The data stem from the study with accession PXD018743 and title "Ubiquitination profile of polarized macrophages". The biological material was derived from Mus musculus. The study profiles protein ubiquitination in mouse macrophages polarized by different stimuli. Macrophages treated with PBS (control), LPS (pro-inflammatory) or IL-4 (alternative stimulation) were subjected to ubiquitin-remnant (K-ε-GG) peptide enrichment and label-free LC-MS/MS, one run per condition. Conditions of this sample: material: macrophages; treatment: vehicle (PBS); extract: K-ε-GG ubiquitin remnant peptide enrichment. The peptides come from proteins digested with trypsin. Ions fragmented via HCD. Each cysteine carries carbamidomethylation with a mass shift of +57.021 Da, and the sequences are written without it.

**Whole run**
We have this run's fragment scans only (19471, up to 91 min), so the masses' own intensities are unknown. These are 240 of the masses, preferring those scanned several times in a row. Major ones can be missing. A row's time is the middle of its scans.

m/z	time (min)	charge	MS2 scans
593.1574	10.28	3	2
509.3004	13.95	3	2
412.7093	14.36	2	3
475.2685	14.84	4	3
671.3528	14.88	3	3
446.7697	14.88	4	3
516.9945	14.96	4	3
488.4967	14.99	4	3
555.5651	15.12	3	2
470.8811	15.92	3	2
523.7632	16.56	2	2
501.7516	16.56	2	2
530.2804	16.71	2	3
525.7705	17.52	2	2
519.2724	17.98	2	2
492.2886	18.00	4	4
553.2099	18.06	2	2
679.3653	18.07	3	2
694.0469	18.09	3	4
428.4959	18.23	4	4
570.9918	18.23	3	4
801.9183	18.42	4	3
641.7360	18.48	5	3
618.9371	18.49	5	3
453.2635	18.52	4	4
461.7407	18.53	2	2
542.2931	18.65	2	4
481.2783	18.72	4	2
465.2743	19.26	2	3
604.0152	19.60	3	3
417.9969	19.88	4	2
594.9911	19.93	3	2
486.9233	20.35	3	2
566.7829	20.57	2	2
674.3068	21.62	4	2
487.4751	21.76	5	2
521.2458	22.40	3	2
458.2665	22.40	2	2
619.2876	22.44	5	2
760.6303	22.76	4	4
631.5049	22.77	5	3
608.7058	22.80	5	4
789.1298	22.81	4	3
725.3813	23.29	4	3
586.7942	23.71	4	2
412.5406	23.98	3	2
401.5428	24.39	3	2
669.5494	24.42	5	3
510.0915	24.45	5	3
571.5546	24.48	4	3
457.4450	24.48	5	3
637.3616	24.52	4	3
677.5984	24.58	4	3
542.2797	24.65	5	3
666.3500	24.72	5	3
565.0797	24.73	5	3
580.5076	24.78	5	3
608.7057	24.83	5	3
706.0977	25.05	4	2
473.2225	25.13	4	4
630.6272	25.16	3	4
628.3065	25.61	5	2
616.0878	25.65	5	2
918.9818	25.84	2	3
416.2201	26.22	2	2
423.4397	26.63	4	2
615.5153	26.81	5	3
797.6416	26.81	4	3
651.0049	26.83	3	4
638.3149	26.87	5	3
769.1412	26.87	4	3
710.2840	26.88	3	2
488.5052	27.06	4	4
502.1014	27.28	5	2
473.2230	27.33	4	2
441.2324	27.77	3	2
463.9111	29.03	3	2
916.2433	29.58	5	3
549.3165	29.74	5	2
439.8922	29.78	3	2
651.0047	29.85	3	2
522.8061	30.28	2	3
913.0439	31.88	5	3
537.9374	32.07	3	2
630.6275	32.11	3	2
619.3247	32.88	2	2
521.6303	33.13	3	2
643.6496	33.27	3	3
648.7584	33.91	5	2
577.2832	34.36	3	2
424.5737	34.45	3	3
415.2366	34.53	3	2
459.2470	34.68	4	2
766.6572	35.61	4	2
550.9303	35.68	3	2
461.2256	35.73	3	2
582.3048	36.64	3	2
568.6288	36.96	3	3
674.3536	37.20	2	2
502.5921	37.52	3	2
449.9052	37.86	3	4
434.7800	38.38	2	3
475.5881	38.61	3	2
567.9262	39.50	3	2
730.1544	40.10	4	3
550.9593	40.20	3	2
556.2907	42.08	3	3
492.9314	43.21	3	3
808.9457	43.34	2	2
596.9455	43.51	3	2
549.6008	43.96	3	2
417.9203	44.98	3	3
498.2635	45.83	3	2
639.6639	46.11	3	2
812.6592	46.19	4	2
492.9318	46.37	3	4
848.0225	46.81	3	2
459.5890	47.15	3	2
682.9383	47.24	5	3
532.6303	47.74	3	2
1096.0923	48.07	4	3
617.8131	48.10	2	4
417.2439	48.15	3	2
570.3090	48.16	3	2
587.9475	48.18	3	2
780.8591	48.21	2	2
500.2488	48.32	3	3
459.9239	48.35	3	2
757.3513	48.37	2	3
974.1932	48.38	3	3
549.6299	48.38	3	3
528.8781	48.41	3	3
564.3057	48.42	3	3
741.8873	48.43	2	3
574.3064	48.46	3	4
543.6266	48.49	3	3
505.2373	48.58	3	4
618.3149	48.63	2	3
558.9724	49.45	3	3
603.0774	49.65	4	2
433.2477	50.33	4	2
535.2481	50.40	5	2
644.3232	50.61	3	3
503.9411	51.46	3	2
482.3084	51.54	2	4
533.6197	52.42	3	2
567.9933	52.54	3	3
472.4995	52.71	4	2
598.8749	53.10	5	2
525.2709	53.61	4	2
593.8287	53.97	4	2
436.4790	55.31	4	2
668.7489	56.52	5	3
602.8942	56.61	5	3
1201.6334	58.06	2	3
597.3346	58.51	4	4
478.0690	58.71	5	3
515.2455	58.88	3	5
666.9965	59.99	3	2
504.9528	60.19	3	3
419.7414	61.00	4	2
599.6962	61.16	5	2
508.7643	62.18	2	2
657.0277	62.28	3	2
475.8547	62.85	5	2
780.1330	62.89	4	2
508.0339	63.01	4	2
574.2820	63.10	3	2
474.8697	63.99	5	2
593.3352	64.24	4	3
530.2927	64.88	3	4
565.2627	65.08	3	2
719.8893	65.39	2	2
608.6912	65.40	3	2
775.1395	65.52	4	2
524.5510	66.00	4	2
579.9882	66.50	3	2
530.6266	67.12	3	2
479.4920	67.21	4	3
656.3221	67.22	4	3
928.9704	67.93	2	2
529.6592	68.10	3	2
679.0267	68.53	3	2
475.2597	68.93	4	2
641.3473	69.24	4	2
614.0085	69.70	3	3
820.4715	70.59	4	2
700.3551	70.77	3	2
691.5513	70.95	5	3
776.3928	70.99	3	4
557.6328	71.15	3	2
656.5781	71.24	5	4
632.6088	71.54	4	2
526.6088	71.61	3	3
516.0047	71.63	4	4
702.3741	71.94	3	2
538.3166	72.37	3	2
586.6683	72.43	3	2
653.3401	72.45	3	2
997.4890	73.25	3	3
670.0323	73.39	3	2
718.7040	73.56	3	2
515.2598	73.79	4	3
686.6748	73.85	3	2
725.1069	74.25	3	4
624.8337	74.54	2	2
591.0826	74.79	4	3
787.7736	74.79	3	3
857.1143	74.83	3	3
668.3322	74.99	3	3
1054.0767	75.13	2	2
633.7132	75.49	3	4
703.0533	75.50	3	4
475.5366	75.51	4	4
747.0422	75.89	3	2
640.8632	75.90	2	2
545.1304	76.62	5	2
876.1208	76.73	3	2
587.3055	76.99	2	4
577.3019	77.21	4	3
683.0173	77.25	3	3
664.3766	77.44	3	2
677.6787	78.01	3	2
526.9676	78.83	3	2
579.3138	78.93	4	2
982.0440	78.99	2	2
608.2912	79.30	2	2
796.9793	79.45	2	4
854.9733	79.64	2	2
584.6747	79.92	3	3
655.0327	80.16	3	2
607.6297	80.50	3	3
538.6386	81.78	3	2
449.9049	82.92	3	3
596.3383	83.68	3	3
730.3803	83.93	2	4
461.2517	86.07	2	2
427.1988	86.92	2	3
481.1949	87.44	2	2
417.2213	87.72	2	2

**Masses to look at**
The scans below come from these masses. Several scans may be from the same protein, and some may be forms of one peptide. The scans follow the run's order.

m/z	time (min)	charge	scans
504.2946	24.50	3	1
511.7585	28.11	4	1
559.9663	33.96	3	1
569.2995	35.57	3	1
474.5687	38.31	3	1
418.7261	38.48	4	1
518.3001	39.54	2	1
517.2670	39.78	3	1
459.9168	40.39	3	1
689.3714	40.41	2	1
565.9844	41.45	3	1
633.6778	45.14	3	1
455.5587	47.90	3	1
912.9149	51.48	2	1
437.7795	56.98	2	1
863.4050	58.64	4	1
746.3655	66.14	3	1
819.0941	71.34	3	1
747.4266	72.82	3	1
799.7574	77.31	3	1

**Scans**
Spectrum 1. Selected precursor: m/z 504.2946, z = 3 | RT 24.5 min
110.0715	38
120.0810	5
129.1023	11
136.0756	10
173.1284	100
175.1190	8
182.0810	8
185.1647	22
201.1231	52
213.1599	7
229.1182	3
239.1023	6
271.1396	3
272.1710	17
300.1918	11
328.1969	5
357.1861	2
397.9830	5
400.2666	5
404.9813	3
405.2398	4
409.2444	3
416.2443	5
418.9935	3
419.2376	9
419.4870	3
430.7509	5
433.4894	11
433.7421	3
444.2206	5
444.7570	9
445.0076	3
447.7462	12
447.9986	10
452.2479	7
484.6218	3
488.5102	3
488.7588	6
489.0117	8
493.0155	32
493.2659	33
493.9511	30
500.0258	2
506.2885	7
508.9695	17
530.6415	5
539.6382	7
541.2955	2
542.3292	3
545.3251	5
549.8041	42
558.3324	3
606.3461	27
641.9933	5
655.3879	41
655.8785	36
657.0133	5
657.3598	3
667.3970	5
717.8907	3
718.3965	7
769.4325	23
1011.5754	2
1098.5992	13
First choice: TVVISK(+114.04)NPSAKPR, probability 99%
Protein: Nischarin (Nisch, Q80TM9)
Peak assignments:
m/z 175.1190: y1
m/z 272.1710: y2
m/z 400.2666: y3
m/z 558.3324: y5
m/z 655.3879: y6
m/z 328.1969: y6^2
m/z 769.4325: y7
m/z 1011.5754: y8
m/z 506.2885: y8^2
m/z 1098.5992: y9
m/z 549.8041: y9^2
m/z 606.3461: y10^2
m/z 655.8785: y11^2
m/z 201.1231: b2
m/z 300.1918: b3
m/z 541.2955: y9-NH3^2
m/z 173.1284: a2
m/z 185.1647: int VI-CO
m/z 213.1599: int VI
m/z 357.1861: int K(+114.04)N
m/z 444.2206: int SK(+114.04)N
m/z 542.3292: int VISK(+114.04)

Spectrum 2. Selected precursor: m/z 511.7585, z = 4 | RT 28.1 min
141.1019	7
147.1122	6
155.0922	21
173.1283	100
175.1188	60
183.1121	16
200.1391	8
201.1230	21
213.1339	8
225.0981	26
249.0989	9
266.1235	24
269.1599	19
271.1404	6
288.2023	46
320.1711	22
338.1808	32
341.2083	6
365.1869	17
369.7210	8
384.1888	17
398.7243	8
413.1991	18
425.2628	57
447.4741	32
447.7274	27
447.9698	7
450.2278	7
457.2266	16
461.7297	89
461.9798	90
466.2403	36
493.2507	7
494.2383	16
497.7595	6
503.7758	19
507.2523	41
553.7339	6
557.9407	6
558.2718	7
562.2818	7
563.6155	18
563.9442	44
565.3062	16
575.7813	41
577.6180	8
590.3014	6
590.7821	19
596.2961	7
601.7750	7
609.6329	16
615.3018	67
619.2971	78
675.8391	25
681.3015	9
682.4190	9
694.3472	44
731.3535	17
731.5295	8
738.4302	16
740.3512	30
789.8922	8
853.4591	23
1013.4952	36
First choice: SLHQVEISHCDAK(+114.04)HIR, probability 99%
Protein: Nischarin (Nisch, Q80TM9)
Peak assignments:
m/z 175.1188: y1
m/z 288.2023: y2
m/z 425.2628: y3
m/z 213.1339: y3^2
m/z 738.4302: y5
m/z 369.7210: y5^2
m/z 853.4591: y6
m/z 1013.4952: y7
m/z 507.2523: y7^2
m/z 575.7813: y8^2
m/z 384.1888: y8^3
m/z 619.2971: y9^2
m/z 413.1991: y9^3
m/z 675.8391: y10^2
m/z 740.3512: y11^2
m/z 789.8922: y12^2
m/z 615.3018: y14^3
m/z 461.7297: y14^4
m/z 201.1230: b2
m/z 338.1808: b3
m/z 466.2403: b4
m/z 565.3062: b5
m/z 694.3472: b6
m/z 731.3535: y11-H2O^2
m/z 183.1121: b2-H2O
m/z 320.1711: b3-H2O
m/z 173.1283: a2
m/z 225.0981: int SH
m/z 266.1235: int HQ
m/z 494.2383: int HQVE
m/z 461.9798: y14^4 isotope

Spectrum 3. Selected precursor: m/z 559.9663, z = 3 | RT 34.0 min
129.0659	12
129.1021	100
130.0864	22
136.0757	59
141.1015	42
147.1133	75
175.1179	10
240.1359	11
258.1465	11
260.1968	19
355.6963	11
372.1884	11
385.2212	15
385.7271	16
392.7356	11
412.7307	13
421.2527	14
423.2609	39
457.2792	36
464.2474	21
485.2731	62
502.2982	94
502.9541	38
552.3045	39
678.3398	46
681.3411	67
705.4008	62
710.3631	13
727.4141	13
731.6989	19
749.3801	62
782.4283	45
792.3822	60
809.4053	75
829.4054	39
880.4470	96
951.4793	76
First choice: KENLK(+114.04)AAQEEYIK, probability 98%
Protein: Fructose-bisphosphate aldolase A (Aldoa, P05064)
Peak assignments:
m/z 147.1133: y1
m/z 260.1968: y2
m/z 423.2609: y3
m/z 552.3045: y4
m/z 681.3411: y5
m/z 809.4053: y6
m/z 880.4470: y7
m/z 951.4793: y8
m/z 258.1465: b2
m/z 372.1884: b3
m/z 485.2731: b4
m/z 727.4141: b5
m/z 129.1021: y1-H2O
m/z 130.0864: y1-NH3
m/z 792.3822: y6-NH3
m/z 240.1359: b2-H2O
m/z 355.6963: b5-NH3^2
m/z 457.2792: a4
m/z 385.2212: int K(+114.04)AA
m/z 136.0757: Imm-Y

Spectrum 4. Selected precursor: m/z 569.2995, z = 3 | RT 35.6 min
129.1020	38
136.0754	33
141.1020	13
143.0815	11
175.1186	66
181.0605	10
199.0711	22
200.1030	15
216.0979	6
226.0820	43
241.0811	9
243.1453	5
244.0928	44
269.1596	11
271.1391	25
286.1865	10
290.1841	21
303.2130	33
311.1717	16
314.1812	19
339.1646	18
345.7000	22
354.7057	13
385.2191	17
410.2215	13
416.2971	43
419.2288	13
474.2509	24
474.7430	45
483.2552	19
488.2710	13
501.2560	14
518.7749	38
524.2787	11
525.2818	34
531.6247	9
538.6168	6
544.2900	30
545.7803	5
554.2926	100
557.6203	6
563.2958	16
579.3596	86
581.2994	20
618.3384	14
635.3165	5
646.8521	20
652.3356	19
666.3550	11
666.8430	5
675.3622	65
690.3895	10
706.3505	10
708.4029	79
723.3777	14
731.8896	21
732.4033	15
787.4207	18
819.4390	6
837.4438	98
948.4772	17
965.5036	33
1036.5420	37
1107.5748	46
First choice: ENLK(+114.04)AAQEEYIKR, probability 99%
Protein: Fructose-bisphosphate aldolase A (Aldoa, P05064)
Peak assignments:
m/z 175.1186: y1
m/z 303.2130: y2
m/z 416.2971: y3
m/z 579.3596: y4
m/z 290.1841: y4^2
m/z 708.4029: y5
m/z 354.7057: y5^2
m/z 837.4438: y6
m/z 419.2288: y6^2
m/z 965.5036: y7
m/z 483.2552: y7^2
m/z 1036.5420: y8
m/z 518.7749: y8^2
m/z 1107.5748: y9
m/z 554.2926: y9^2
m/z 675.3622: y10^2
m/z 488.2710: y11^3
m/z 244.0928: b2
m/z 286.1865: y2-NH3
m/z 690.3895: y5-H2O
m/z 345.7000: y5-H2O^2
m/z 819.4390: y6-H2O
m/z 410.2215: y6-H2O^2
m/z 948.4772: y7-NH3
m/z 474.2509: y7-H2O^2
m/z 474.7430: y7-NH3^2
m/z 545.7803: y9-NH3^2
m/z 666.3550: y10-H2O^2
m/z 666.8430: y10-NH3^2
m/z 226.0820: b2-H2O
m/z 339.1646: b3-H2O
m/z 581.2994: b4-H2O
m/z 652.3356: b5-H2O
m/z 723.3777: b6-H2O
m/z 216.0979: a2
m/z 563.2958: precursor-H2O^3
m/z 143.0815: int AA
m/z 200.1030: int AQ
m/z 271.1391: int AAQ
m/z 314.1812: int K(+114.04)A
m/z 385.2191: int K(+114.04)AA
m/z 136.0754: Imm-Y

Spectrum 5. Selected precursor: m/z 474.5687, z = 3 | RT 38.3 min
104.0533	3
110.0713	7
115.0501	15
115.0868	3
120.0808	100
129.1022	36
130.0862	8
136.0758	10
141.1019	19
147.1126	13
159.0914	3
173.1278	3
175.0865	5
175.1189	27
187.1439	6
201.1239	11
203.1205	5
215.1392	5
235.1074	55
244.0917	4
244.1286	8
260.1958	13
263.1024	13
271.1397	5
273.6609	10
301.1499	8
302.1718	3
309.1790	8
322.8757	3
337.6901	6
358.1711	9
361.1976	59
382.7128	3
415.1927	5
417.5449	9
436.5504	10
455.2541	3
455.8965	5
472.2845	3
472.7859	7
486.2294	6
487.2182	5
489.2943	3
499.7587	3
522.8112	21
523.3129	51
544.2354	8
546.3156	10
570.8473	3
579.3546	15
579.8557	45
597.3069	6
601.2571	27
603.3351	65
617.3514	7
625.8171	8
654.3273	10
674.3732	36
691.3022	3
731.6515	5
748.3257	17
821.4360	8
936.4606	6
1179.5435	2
First choice: K(+114.04)DGADFAK(+114.04)WR, probability 60%
Protein: Fructose-bisphosphate aldolase A (Aldoa, P05064) (or a close relative), if the peptide is right
Peak assignments:
m/z 175.1189: y1
m/z 361.1976: y2
m/z 603.3351: y3
m/z 302.1718: y3^2
m/z 674.3732: y4
m/z 337.6901: y4^2
m/z 821.4360: y5
m/z 936.4606: y6
m/z 1179.5435: y9
m/z 358.1711: b2
m/z 415.1927: b3
m/z 486.2294: b4
m/z 601.2571: b5
m/z 748.3257: b6
m/z 235.1074: b4-NH3^2
m/z 244.0917: int DGA
m/z 263.1024: int DF
m/z 120.0808: Imm-F
m/z 159.0914: Imm-W

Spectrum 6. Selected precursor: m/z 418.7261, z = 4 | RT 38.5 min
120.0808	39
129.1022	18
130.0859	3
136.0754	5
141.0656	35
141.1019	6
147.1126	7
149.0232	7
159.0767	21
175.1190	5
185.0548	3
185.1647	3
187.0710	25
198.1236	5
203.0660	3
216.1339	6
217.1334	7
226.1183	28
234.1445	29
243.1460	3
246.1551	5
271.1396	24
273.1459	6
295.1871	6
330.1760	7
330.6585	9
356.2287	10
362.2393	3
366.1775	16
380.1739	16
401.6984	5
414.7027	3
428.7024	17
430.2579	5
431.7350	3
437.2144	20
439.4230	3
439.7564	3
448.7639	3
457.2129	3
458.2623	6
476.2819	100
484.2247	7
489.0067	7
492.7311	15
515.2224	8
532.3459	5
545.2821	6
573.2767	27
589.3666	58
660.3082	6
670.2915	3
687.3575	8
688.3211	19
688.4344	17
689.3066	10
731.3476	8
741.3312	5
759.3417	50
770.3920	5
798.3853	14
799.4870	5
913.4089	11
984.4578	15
First choice: ADDGRPFPQVIK(+114.04)SK, probability 99%
Protein: Fructose-bisphosphate aldolase A (Aldoa, P05064)
Peak assignments:
m/z 147.1126: y1
m/z 234.1445: y2
m/z 476.2819: y3
m/z 589.3666: y4
m/z 295.1871: y4^2
m/z 688.4344: y5
m/z 187.0710: b2
m/z 515.2224: b5
m/z 759.3417: b7
m/z 380.1739: b7^2
m/z 428.7024: b8^2
m/z 984.4578: b9
m/z 492.7311: b9^2
m/z 129.1022: y1-H2O
m/z 130.0859: y1-NH3
m/z 216.1339: y2-H2O
m/z 448.7639: y7-NH3^2
m/z 741.3312: b7-H2O
m/z 159.0767: a2
m/z 731.3476: a7
m/z 198.1236: int PQ-CO
m/z 226.1183: int PQ
m/z 330.1760: int K(+114.04)S
m/z 356.2287: int IK(+114.04)
m/z 120.0808: Imm-F

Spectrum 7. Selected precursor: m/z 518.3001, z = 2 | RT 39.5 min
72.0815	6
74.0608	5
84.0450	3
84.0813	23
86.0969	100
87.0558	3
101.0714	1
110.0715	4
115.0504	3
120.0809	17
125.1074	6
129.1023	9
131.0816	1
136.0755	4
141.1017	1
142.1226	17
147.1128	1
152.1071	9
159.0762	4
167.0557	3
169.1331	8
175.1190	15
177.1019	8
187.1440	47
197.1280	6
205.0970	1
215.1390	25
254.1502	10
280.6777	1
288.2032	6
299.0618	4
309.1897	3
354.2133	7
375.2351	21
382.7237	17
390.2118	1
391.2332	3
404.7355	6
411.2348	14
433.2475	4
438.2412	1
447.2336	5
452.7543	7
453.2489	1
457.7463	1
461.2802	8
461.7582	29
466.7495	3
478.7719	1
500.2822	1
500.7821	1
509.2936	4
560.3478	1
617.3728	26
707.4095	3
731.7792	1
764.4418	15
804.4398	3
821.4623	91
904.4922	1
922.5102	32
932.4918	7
First choice: LTGFK(+114.04)SLR, probability 99%
Protein: Folliculin (Flcn, Q8QZS3)
Peak assignments:
m/z 175.1190: y1
m/z 288.2032: y2
m/z 375.2351: y3
m/z 617.3728: y4
m/z 309.1897: y4^2
m/z 764.4418: y5
m/z 382.7237: y5^2
m/z 821.4623: y6
m/z 411.2348: y6^2
m/z 922.5102: y7
m/z 461.7582: y7^2
m/z 215.1390: b2
m/z 804.4398: y6-NH3
m/z 904.4922: y7-H2O
m/z 452.7543: y7-H2O^2
m/z 453.2489: y7-NH3^2
m/z 197.1280: b2-H2O
m/z 254.1502: b3-H2O
m/z 187.1440: a2
m/z 509.2936: precursor-H2O^2
m/z 131.0816: int TG-CO
m/z 159.0762: int TG
m/z 177.1019: int GF-CO
m/z 205.0970: int GF
m/z 390.2118: int FK(+114.04)
m/z 447.2336: int GFK(+114.04)
m/z 74.0608: Imm-T
m/z 86.0969: Imm-L/I
m/z 120.0809: Imm-F

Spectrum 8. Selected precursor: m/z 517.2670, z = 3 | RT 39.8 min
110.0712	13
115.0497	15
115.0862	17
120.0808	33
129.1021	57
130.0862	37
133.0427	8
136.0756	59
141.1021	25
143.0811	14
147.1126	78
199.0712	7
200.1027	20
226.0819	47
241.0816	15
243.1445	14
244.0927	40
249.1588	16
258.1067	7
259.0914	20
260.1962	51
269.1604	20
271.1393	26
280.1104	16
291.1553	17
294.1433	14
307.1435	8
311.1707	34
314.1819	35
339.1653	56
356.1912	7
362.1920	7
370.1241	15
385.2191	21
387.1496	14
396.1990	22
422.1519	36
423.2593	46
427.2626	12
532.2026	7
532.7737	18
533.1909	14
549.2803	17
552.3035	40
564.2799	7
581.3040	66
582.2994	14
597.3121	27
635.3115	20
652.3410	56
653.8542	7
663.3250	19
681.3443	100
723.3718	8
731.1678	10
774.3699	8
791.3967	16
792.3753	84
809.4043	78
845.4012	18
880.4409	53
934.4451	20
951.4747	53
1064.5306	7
Compared with scan 3, this peptide measures about 128.10 Da lighter. Recurring here: that scan's y1, y2, y3, y4, y5, y6, y7 and y8. Moved by the same mass: scan 3's b3 to 244.0927 (b2 here).
First choice: ENLK(+114.04)AAQEEYIK, probability 99%
Protein: Fructose-bisphosphate aldolase A (Aldoa, P05064)
Peak assignments:
m/z 147.1126: y1
m/z 260.1962: y2
m/z 423.2593: y3
m/z 552.3035: y4
m/z 681.3443: y5
m/z 809.4043: y6
m/z 880.4409: y7
m/z 951.4747: y8
m/z 597.3121: y9^2
m/z 653.8542: y10^2
m/z 244.0927: b2
m/z 129.1021: y1-H2O
m/z 130.0862: y1-NH3
m/z 791.3967: y6-H2O
m/z 792.3753: y6-NH3
m/z 396.1990: y6-H2O^2
m/z 934.4451: y8-NH3
m/z 226.0819: b2-H2O
m/z 339.1653: b3-H2O
m/z 581.3040: b4-H2O
m/z 291.1553: b4-H2O^2
m/z 652.3410: b5-H2O
m/z 723.3718: b6-H2O
m/z 362.1920: b6-H2O^2
m/z 115.0862: int AA-CO
m/z 143.0811: int AA
m/z 200.1027: int AQ
m/z 241.0816: int EE-H2O
m/z 258.1067: int QE
m/z 259.0914: int EE
m/z 271.1393: int AAQ
m/z 314.1819: int K(+114.04)A
m/z 385.2191: int K(+114.04)AA
m/z 387.1496: int QEE
m/z 136.0756: Imm-Y

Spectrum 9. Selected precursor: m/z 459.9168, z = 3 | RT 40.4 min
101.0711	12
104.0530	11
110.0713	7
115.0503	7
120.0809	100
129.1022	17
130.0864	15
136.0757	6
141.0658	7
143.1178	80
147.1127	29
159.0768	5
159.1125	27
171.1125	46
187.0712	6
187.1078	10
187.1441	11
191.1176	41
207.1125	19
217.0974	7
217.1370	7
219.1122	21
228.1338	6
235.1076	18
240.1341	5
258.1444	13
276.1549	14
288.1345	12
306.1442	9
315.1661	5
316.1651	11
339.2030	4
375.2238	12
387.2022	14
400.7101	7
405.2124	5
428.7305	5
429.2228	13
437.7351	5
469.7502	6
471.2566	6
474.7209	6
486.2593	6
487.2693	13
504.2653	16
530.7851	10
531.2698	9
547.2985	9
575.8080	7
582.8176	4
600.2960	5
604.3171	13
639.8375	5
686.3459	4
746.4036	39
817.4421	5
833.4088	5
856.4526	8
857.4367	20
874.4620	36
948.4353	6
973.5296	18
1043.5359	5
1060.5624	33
First choice: VAFSVQK(+114.04)EVEK, probability 99%
Protein: Bcl-2-related protein A1 (Bcl2a1b, Q497M6)
Peak assignments:
m/z 147.1127: y1
m/z 276.1549: y2
m/z 375.2238: y3
m/z 504.2653: y4
m/z 746.4036: y5
m/z 973.5296: y7
m/z 487.2693: y7^2
m/z 1060.5624: y8
m/z 530.7851: y8^2
m/z 604.3171: y9^2
m/z 639.8375: y10^2
m/z 171.1125: b2
m/z 405.2124: b4
m/z 129.1022: y1-H2O
m/z 130.0864: y1-NH3
m/z 258.1444: y2-H2O
m/z 486.2593: y4-H2O
m/z 1043.5359: y8-NH3
m/z 387.2022: b4-H2O
m/z 143.1178: a2
m/z 159.1125: int SV-CO
m/z 187.1078: int SV
m/z 191.1176: int AF-CO
m/z 207.1125: int FS-CO
m/z 217.0974: int FS-H2O
m/z 219.1122: int AF
m/z 228.1338: int VQ
m/z 235.1076: int FS
m/z 288.1345: int AFS-H2O
m/z 306.1442: int AFS
m/z 315.1661: int SVQ
m/z 471.2566: int K(+114.04)EV
m/z 600.2960: int K(+114.04)EVE
m/z 101.0711: Imm-Q
m/z 120.0809: Imm-F

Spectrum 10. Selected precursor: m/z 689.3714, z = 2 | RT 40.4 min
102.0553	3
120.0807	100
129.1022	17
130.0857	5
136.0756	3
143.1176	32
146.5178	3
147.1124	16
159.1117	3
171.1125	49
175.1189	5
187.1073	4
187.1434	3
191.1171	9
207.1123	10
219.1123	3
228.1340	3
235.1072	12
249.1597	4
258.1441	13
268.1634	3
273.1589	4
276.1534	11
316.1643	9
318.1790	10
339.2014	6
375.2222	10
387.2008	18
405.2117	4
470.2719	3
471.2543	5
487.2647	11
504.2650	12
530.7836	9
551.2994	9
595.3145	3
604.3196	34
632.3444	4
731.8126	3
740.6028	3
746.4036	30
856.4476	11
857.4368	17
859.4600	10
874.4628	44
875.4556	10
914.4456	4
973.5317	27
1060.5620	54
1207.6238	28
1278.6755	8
The same neutral mass as scan 9, at another charge and at about the same time. The peaks in common include that scan's y3, y4, y5, y7, y7^2, y8, y8^2 and y9^2.
First choice: VAFSVQK(+114.04)EVEK, probability 99%
Protein: Bcl-2-related protein A1 (Bcl2a1b, Q497M6)
Peak assignments:
m/z 147.1124: y1
m/z 276.1534: y2
m/z 375.2222: y3
m/z 504.2650: y4
m/z 746.4036: y5
m/z 973.5317: y7
m/z 487.2647: y7^2
m/z 1060.5620: y8
m/z 530.7836: y8^2
m/z 1207.6238: y9
m/z 604.3196: y9^2
m/z 1278.6755: y10
m/z 171.1125: b2
m/z 318.1790: b3
m/z 405.2117: b4
m/z 632.3444: b6
m/z 874.4628: b7
m/z 129.1022: y1-H2O
m/z 130.0857: y1-NH3
m/z 258.1441: y2-H2O
m/z 856.4476: y6-H2O
m/z 595.3145: y9-H2O^2
m/z 387.2008: b4-H2O
m/z 857.4368: b7-NH3
m/z 143.1176: a2
m/z 159.1117: int SV-CO
m/z 187.1073: int SV
m/z 191.1171: int AF-CO
m/z 207.1123: int FS-CO
m/z 219.1123: int AF
m/z 228.1340: int VQ
m/z 235.1072: int FS
m/z 470.2719: int VQK(+114.04)
m/z 471.2543: int K(+114.04)EV
m/z 102.0553: Imm-E
m/z 120.0807: Imm-F

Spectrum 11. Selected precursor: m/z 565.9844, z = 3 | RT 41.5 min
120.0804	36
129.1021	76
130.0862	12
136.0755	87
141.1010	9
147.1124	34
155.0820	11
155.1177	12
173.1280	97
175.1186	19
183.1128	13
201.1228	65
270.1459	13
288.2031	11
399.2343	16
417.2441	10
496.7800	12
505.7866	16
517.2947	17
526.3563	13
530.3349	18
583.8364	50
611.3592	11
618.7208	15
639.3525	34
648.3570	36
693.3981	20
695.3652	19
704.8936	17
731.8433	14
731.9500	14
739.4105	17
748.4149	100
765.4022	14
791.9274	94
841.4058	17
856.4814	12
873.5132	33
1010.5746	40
First choice: LSSLEGVHTK(+114.04)LGNVK, probability 99%
Protein: Nischarin (Nisch, Q80TM9)
Peak assignments:
m/z 147.1124: y1
m/z 417.2441: y4
m/z 530.3349: y5
m/z 873.5132: y7
m/z 1010.5746: y8
m/z 505.7866: y8^2
m/z 583.8364: y10^2
m/z 648.3570: y11^2
m/z 704.8936: y12^2
m/z 748.4149: y13^2
m/z 791.9274: y14^2
m/z 201.1228: b2
m/z 129.1021: y1-H2O
m/z 130.0862: y1-NH3
m/z 399.2343: y4-H2O
m/z 856.4814: y7-NH3
m/z 496.7800: y8-H2O^2
m/z 639.3525: y11-H2O^2
m/z 739.4105: y13-H2O^2
m/z 183.1128: b2-H2O
m/z 270.1459: b3-H2O
m/z 173.1280: a2

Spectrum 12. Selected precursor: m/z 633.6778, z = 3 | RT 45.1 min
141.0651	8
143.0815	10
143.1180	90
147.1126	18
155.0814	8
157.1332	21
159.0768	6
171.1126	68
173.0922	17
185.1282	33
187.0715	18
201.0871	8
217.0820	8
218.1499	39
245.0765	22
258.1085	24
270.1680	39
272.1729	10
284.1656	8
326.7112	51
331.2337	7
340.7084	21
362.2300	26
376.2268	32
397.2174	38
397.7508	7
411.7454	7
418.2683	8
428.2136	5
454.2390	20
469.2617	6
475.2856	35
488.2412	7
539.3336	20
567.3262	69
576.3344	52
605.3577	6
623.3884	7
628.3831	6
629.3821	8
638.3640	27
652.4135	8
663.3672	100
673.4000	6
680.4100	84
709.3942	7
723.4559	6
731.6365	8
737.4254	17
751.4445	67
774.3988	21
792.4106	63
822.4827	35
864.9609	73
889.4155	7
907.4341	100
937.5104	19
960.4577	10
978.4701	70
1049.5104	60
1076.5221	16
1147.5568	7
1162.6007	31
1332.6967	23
First choice: VAPGK(+114.04)GILAADESTGSIAK, probability 99%
Protein: Fructose-bisphosphate aldolase A (Aldoa, P05064)
Peak assignments:
m/z 147.1126: y1
m/z 218.1499: y2
m/z 331.2337: y3
m/z 418.2683: y4
m/z 475.2856: y5
m/z 576.3344: y6
m/z 663.3672: y7
m/z 792.4106: y8
m/z 907.4341: y9
m/z 978.4701: y10
m/z 1049.5104: y11
m/z 1162.6007: y12
m/z 1332.6967: y14
m/z 864.9609: y17^2
m/z 171.1126: b2
m/z 567.3262: b5
m/z 284.1656: b5^2
m/z 737.4254: b7
m/z 774.3988: y8-H2O
m/z 889.4155: y9-H2O
m/z 960.4577: y10-H2O
m/z 143.1180: a2
m/z 539.3336: a5
m/z 141.0651: int TG-H2O
m/z 143.0815: int AA
m/z 155.0814: int PG
m/z 157.1332: int LA-CO
m/z 159.0768: int TG
m/z 185.1282: int LA
m/z 187.0715: int AD
m/z 217.0820: int ES
m/z 245.0765: int DE
m/z 258.1085: int AAD
m/z 397.2174: int PGK(+114.04)
m/z 454.2390: int PGK(+114.04)G
m/z 680.4100: int PGK(+114.04)GIL

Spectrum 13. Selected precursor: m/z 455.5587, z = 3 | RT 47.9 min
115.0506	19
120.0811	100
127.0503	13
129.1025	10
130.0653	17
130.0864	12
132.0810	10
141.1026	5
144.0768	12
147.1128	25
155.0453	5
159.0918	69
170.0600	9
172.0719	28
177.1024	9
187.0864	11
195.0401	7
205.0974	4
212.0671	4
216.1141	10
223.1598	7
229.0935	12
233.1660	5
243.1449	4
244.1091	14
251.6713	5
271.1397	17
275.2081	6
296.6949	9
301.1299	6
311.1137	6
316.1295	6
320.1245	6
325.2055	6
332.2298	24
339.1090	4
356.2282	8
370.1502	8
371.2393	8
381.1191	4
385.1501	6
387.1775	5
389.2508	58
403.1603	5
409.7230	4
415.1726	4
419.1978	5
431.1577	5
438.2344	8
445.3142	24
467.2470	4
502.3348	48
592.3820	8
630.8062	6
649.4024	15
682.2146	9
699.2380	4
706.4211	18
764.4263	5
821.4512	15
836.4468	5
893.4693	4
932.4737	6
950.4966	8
First choice: NGGWEDGFIK(+114.04)K, probability 99%
Protein: Bcl-2-related protein A1 (Bcl2a1b, Q497M6)
Peak assignments:
m/z 147.1128: y1
m/z 389.2508: y2
m/z 502.3348: y3
m/z 251.6713: y3^2
m/z 649.4024: y4
m/z 325.2055: y4^2
m/z 706.4211: y5
m/z 821.4512: y6
m/z 950.4966: y7
m/z 172.0719: b2
m/z 229.0935: b3
m/z 415.1726: b4
m/z 129.1025: y1-H2O
m/z 130.0864: y1-NH3
m/z 371.2393: y2-H2O
m/z 155.0453: b2-NH3
m/z 212.0671: b3-NH3
m/z 699.2380: b7-NH3
m/z 144.0768: a2
m/z 387.1775: a4
m/z 115.0506: int GG
m/z 177.1024: int GF-CO
m/z 205.0974: int GF
m/z 216.1141: int GW-CO
m/z 244.1091: int GW
m/z 301.1299: int GGW
m/z 316.1295: int WE
m/z 320.1245: int DGF
m/z 356.2282: int IK(+114.04)
m/z 431.1577: int WED
m/z 120.0811: Imm-F
m/z 159.0918: Imm-W

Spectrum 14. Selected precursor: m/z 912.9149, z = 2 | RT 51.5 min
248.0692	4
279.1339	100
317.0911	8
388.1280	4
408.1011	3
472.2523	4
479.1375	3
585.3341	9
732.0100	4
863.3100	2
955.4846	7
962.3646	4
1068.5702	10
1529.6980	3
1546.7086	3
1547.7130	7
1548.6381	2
First choice: SCCAPSEAVK(+114.04)SAAIPY, probability 90%
Protein: Nischarin (Nisch, Q80TM9)
Peak assignments:
m/z 279.1339: y2
m/z 248.0692: b2
m/z 408.1011: b3
m/z 479.1375: b4
m/z 863.3100: b8
m/z 962.3646: b9
m/z 1546.7086: b14
m/z 472.2523: int K(+114.04)SAA

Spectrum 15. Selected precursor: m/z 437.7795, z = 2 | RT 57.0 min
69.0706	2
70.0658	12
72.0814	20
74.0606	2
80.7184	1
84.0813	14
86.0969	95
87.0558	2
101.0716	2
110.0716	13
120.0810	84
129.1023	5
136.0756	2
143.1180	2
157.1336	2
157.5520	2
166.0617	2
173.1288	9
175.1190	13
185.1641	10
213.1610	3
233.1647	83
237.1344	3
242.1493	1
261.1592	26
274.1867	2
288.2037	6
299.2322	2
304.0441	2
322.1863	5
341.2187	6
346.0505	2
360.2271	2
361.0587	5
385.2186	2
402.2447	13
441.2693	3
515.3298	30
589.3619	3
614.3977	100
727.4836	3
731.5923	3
First choice: FIVIQVR, probability 99%
Protein: Rho GTPase-activating protein 18 (Arhgap18, Q8K0Q5)
Peak assignments:
m/z 175.1190: y1
m/z 274.1867: y2
m/z 402.2447: y3
m/z 515.3298: y4
m/z 614.3977: y5
m/z 727.4836: y6
m/z 261.1592: b2
m/z 360.2271: b3
m/z 385.2186: y3-NH3
m/z 233.1647: a2
m/z 185.1641: int IV-CO
m/z 213.1610: int IV
m/z 242.1493: int IQ
m/z 341.2187: int VIQ
m/z 72.0814: Imm-V
m/z 86.0969: Imm-L/I
m/z 101.0716: Imm-Q
m/z 120.0810: Imm-F

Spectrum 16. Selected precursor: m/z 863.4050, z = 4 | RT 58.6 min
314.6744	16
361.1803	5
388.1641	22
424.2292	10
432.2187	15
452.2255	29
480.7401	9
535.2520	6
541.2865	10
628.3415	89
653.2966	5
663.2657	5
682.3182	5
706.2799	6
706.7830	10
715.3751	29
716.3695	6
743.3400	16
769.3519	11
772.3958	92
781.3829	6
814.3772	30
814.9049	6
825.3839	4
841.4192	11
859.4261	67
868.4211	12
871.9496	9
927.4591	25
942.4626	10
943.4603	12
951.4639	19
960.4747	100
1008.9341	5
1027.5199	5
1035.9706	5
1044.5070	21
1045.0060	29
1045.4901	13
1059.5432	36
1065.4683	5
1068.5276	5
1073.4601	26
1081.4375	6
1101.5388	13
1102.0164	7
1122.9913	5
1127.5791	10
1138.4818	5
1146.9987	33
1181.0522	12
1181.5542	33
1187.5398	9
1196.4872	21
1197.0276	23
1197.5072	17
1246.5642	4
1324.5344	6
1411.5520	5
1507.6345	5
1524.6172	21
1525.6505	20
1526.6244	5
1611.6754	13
First choice: SNLHPAGCEDDQSLSK(+114.04)YEFVVTSGSPVAADR, probability 99%
Protein: Folliculin (Flcn, Q8QZS3)
Peak assignments:
m/z 361.1803: y3
m/z 432.2187: y4
m/z 628.3415: y6
m/z 314.6744: y6^2
m/z 715.3751: y7
m/z 772.3958: y8
m/z 859.4261: y9
m/z 960.4747: y10
m/z 480.7401: y10^2
m/z 1059.5432: y11
m/z 452.2255: b4
m/z 1081.4375: b10
m/z 1324.5344: b12
m/z 1411.5520: b13
m/z 706.2799: b13^2
m/z 1611.6754: b15
m/z 1008.9341: b17^2
m/z 1073.4601: b18^2
m/z 1146.9987: b19^2
m/z 841.4192: y9-H2O
m/z 942.4626: y10-H2O
m/z 943.4603: y10-NH3
m/z 1138.4818: b19-NH3^2
m/z 424.2292: a4
m/z 535.2520: int K(+114.04)YE
m/z 682.3182: int K(+114.04)YEF

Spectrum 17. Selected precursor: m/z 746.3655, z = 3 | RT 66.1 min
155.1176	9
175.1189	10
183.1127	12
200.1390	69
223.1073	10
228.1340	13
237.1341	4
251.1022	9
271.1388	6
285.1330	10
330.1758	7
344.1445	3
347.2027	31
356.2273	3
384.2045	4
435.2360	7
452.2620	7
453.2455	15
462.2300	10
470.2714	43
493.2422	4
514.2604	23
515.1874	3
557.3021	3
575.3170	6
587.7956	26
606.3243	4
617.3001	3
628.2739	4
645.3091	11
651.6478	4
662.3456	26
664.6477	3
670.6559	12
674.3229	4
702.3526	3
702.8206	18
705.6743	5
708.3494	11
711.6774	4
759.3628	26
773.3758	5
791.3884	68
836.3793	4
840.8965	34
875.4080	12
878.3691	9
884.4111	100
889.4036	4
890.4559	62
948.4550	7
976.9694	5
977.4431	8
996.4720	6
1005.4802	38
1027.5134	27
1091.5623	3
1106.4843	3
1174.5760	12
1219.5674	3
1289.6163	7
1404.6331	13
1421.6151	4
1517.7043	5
First choice: NLK(+114.04)SYLDDFHVESIDTAR, probability 99%
Protein: Bcl-2-related protein A1 (Bcl2a1b, Q497M6)
Peak assignments:
m/z 175.1189: y1
m/z 347.2027: y3
m/z 462.2300: y4
m/z 575.3170: y5
m/z 662.3456: y6
m/z 791.3884: y7
m/z 890.4559: y8
m/z 1027.5134: y9
m/z 514.2604: y9^2
m/z 1174.5760: y10
m/z 587.7956: y10^2
m/z 1289.6163: y11
m/z 645.3091: y11^2
m/z 1404.6331: y12
m/z 702.8206: y12^2
m/z 759.3628: y13^2
m/z 840.8965: y14^2
m/z 884.4111: y15^2
m/z 1005.4802: y16^2
m/z 670.6559: y16^3
m/z 708.3494: y17^3
m/z 228.1340: b2
m/z 470.2714: b3
m/z 557.3021: b4
m/z 674.3229: b10^2
m/z 996.4720: b16^2
m/z 330.1758: y3-NH3
m/z 223.1073: y4-NH3^2
m/z 773.3758: y7-H2O
m/z 875.4080: y15-H2O^2
m/z 452.2620: b3-H2O
m/z 453.2455: b3-NH3
m/z 702.3526: b5-H2O
m/z 200.1390: a2
m/z 237.1341: int HV
m/z 251.1022: int SY
m/z 285.1330: int FH
m/z 344.1445: int LDD
m/z 356.2273: int LK(+114.04)
m/z 384.2045: int FHV
m/z 493.2422: int K(+114.04)SY
m/z 515.1874: int DDFH
m/z 606.3243: int LK(+114.04)SY

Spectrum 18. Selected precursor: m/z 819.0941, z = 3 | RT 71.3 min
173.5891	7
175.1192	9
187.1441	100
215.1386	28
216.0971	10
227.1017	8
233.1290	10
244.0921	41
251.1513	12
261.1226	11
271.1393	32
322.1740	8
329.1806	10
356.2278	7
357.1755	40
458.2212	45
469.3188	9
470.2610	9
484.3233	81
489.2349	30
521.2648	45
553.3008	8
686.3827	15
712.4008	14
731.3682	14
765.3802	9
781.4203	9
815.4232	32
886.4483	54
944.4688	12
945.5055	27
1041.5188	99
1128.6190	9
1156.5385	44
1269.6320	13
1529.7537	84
First choice: TINEILK(+114.04)PYIDPEESDPVIR, probability 99%
Protein: Box C/D snoRNA protein 1 (Znhit6, Q3UFB2)
Peak assignments:
m/z 175.1192: y1
m/z 484.3233: y4
m/z 686.3827: y6
m/z 815.4232: y7
m/z 944.4688: y8
m/z 1041.5188: y9
m/z 521.2648: y9^2
m/z 1156.5385: y10
m/z 1269.6320: y11
m/z 1529.7537: y13
m/z 765.3802: y13^2
m/z 886.4483: y14^2
m/z 215.1386: b2
m/z 329.1806: b3
m/z 458.2212: b4
m/z 553.3008: b5-H2O
m/z 187.1441: a2
m/z 216.0971: int NE-CO
m/z 227.1017: int PE
m/z 233.1290: int PY-CO
m/z 244.0921: int NE
m/z 261.1226: int PY
m/z 356.2278: int LK(+114.04)
m/z 357.1755: int INE
m/z 470.2610: int INEI
m/z 489.2349: int PYID

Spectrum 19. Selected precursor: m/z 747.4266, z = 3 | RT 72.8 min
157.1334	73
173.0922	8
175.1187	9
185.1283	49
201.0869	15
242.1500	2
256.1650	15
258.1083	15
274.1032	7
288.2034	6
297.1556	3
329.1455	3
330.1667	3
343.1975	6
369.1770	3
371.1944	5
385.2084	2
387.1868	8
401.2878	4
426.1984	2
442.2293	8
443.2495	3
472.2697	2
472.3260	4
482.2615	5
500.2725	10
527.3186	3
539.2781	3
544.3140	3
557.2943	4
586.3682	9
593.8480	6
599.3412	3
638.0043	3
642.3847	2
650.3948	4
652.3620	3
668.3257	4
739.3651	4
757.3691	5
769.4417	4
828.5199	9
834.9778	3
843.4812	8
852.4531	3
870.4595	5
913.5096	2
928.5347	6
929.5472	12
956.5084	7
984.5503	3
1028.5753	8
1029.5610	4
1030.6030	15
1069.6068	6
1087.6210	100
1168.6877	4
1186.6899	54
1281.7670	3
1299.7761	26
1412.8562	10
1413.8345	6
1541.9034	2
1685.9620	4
First choice: AIAEGLGSELLVGTTK(+114.04)NALLR, probability 99%
Protein: Echinoderm microtubule-associated protein-like 3 (Eml3, Q8VC03)
Peak assignments:
m/z 175.1187: y1
m/z 288.2034: y2
m/z 401.2878: y3
m/z 472.3260: y4
m/z 586.3682: y5
m/z 929.5472: y7
m/z 1030.6030: y8
m/z 1087.6210: y9
m/z 544.3140: y9^2
m/z 1186.6899: y10
m/z 593.8480: y10^2
m/z 1299.7761: y11
m/z 650.3948: y11^2
m/z 1412.8562: y12
m/z 1541.9034: y13
m/z 1685.9620: y15
m/z 843.4812: y15^2
m/z 928.5347: y17^2
m/z 1028.5753: y19^2
m/z 185.1283: b2
m/z 256.1650: b3
m/z 385.2084: b4
m/z 442.2293: b5
m/z 1069.6068: y9-H2O
m/z 1168.6877: y10-H2O
m/z 1281.7670: y11-H2O
m/z 834.9778: y15-NH3^2
m/z 984.5503: y18-NH3^2
m/z 157.1334: a2
m/z 173.0922: int AE-CO
m/z 201.0869: int AE
m/z 258.1083: int AEG
m/z 274.1032: int GSE
m/z 330.1667: int SEL
m/z 371.1944: int IAEG
m/z 387.1868: int LGSE
m/z 443.2495: int SELL

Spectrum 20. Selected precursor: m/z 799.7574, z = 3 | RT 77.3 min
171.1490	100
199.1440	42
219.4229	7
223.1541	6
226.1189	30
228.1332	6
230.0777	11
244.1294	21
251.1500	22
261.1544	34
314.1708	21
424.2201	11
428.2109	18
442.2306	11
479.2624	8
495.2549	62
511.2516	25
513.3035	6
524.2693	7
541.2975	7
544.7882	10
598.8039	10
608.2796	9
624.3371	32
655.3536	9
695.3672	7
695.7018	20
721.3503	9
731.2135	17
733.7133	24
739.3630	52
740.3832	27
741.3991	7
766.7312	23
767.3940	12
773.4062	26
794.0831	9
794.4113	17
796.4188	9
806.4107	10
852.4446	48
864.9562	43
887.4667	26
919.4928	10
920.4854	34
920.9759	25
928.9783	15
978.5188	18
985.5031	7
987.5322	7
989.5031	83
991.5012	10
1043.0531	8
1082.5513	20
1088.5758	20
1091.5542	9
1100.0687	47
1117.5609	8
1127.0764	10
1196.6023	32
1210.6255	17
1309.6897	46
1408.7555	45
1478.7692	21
First choice: VVDNLQHLYNLVHLDLSYNK, probability 99%
Protein: Nischarin (Nisch, Q80TM9)
Peak assignments:
m/z 261.1544: y2
m/z 424.2201: y3
m/z 511.2516: y4
m/z 624.3371: y5
m/z 739.3630: y6
m/z 852.4446: y7
m/z 989.5031: y8
m/z 495.2549: y8^2
m/z 1088.5758: y9
m/z 544.7882: y9^2
m/z 1478.7692: y12
m/z 796.4188: y13^2
m/z 864.9562: y14^2
m/z 928.9783: y15^2
m/z 695.3672: y17^3
m/z 1100.0687: y18^2
m/z 733.7133: y18^3
m/z 766.7312: y19^3
m/z 199.1440: b2
m/z 314.1708: b3
m/z 428.2109: b4
m/z 541.2975: b5
m/z 806.4107: b7
m/z 919.4928: b8
m/z 1082.5513: b9
m/z 1196.6023: b10
m/z 598.8039: b10^2
m/z 1309.6897: b11
m/z 655.3536: b11^2
m/z 1408.7555: b12
m/z 773.4062: b13^2
m/z 887.4667: b15^2
m/z 987.5322: b17^2
m/z 244.1294: y2-NH3
m/z 721.3503: y6-H2O
m/z 920.4854: y15-NH3^2
m/z 1091.5542: y18-NH3^2
m/z 524.2693: b5-NH3
m/z 978.5188: b17-H2O^2
m/z 1117.5609: b19-NH3^2
m/z 171.1490: a2
m/z 513.3035: a5
m/z 794.0831: precursor-NH3^3
m/z 223.1541: int HL-CO
m/z 228.1332: int NL
m/z 230.0777: int DN
m/z 251.1500: int HL
m/z 442.2306: int VDNL
m/z 479.2624: int HLDL
m/z 794.4113: precursor-NH3^3 isotope

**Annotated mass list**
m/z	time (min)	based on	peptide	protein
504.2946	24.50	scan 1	TVVISK(+114.04)NPSAKPR	Nisch
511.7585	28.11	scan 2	SLHQVEISHCDAK(+114.04)HIR	Nisch
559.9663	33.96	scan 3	KENLK(+114.04)AAQEEYIK	Aldoa
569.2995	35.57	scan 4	ENLK(+114.04)AAQEEYIKR	Aldoa
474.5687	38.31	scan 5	K(+114.04)DGADFAK(+114.04)WR (uncertain)	Aldoa (or a close relative), if the peptide is right
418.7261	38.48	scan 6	ADDGRPFPQVIK(+114.04)SK	Aldoa
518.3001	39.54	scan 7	LTGFK(+114.04)SLR	Flcn
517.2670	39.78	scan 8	ENLK(+114.04)AAQEEYIK	Aldoa
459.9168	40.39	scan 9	VAFSVQK(+114.04)EVEK	Bcl2a1b
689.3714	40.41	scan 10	VAFSVQK(+114.04)EVEK	Bcl2a1b
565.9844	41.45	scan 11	LSSLEGVHTK(+114.04)LGNVK	Nisch
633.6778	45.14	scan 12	VAPGK(+114.04)GILAADESTGSIAK	Aldoa
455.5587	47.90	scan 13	NGGWEDGFIK(+114.04)K	Bcl2a1b
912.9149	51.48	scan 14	SCCAPSEAVK(+114.04)SAAIPY	Nisch
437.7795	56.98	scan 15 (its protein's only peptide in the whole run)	FIVIQVR	Arhgap18 (rests on one peptide)
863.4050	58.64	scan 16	SNLHPAGCEDDQSLSK(+114.04)YEFVVTSGSPVAADR	Flcn
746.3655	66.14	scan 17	NLK(+114.04)SYLDDFHVESIDTAR	Bcl2a1b
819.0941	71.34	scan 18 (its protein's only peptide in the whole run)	TINEILK(+114.04)PYIDPEESDPVIR	Znhit6 (rests on one peptide)
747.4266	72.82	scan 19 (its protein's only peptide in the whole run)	AIAEGLGSELLVGTTK(+114.04)NALLR	Eml3 (rests on one peptide)
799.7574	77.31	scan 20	VVDNLQHLYNLVHLDLSYNK	Nisch

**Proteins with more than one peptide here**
- Scans 1, 2, 11, 14 and 20: 5 peptides of Nischarin (Nisch, Q80TM9). These scans cover residues 219-234, 326-360, 893-908 and 1010-1022 of its 1593 residues.
- Scans 3, 4, 6, 8 and 12: 5 peptides of Fructose-bisphosphate aldolase A (Aldoa, P05064). These scans cover residues 24-42, 88-101 and 318-331 of its 364 residues. Scan 5 may belong here too.
- Scans 7 and 16: 2 peptides of Folliculin (Flcn, Q8QZS3). These scans cover residues 343-350 and 447-477 of its 579 residues.
- Scans 9, 10, 13 and 17: 3 peptides of Bcl-2-related protein A1 (Bcl2a1b, Q497M6). These scans cover residues 40-68 and 137-147 of its 172 residues.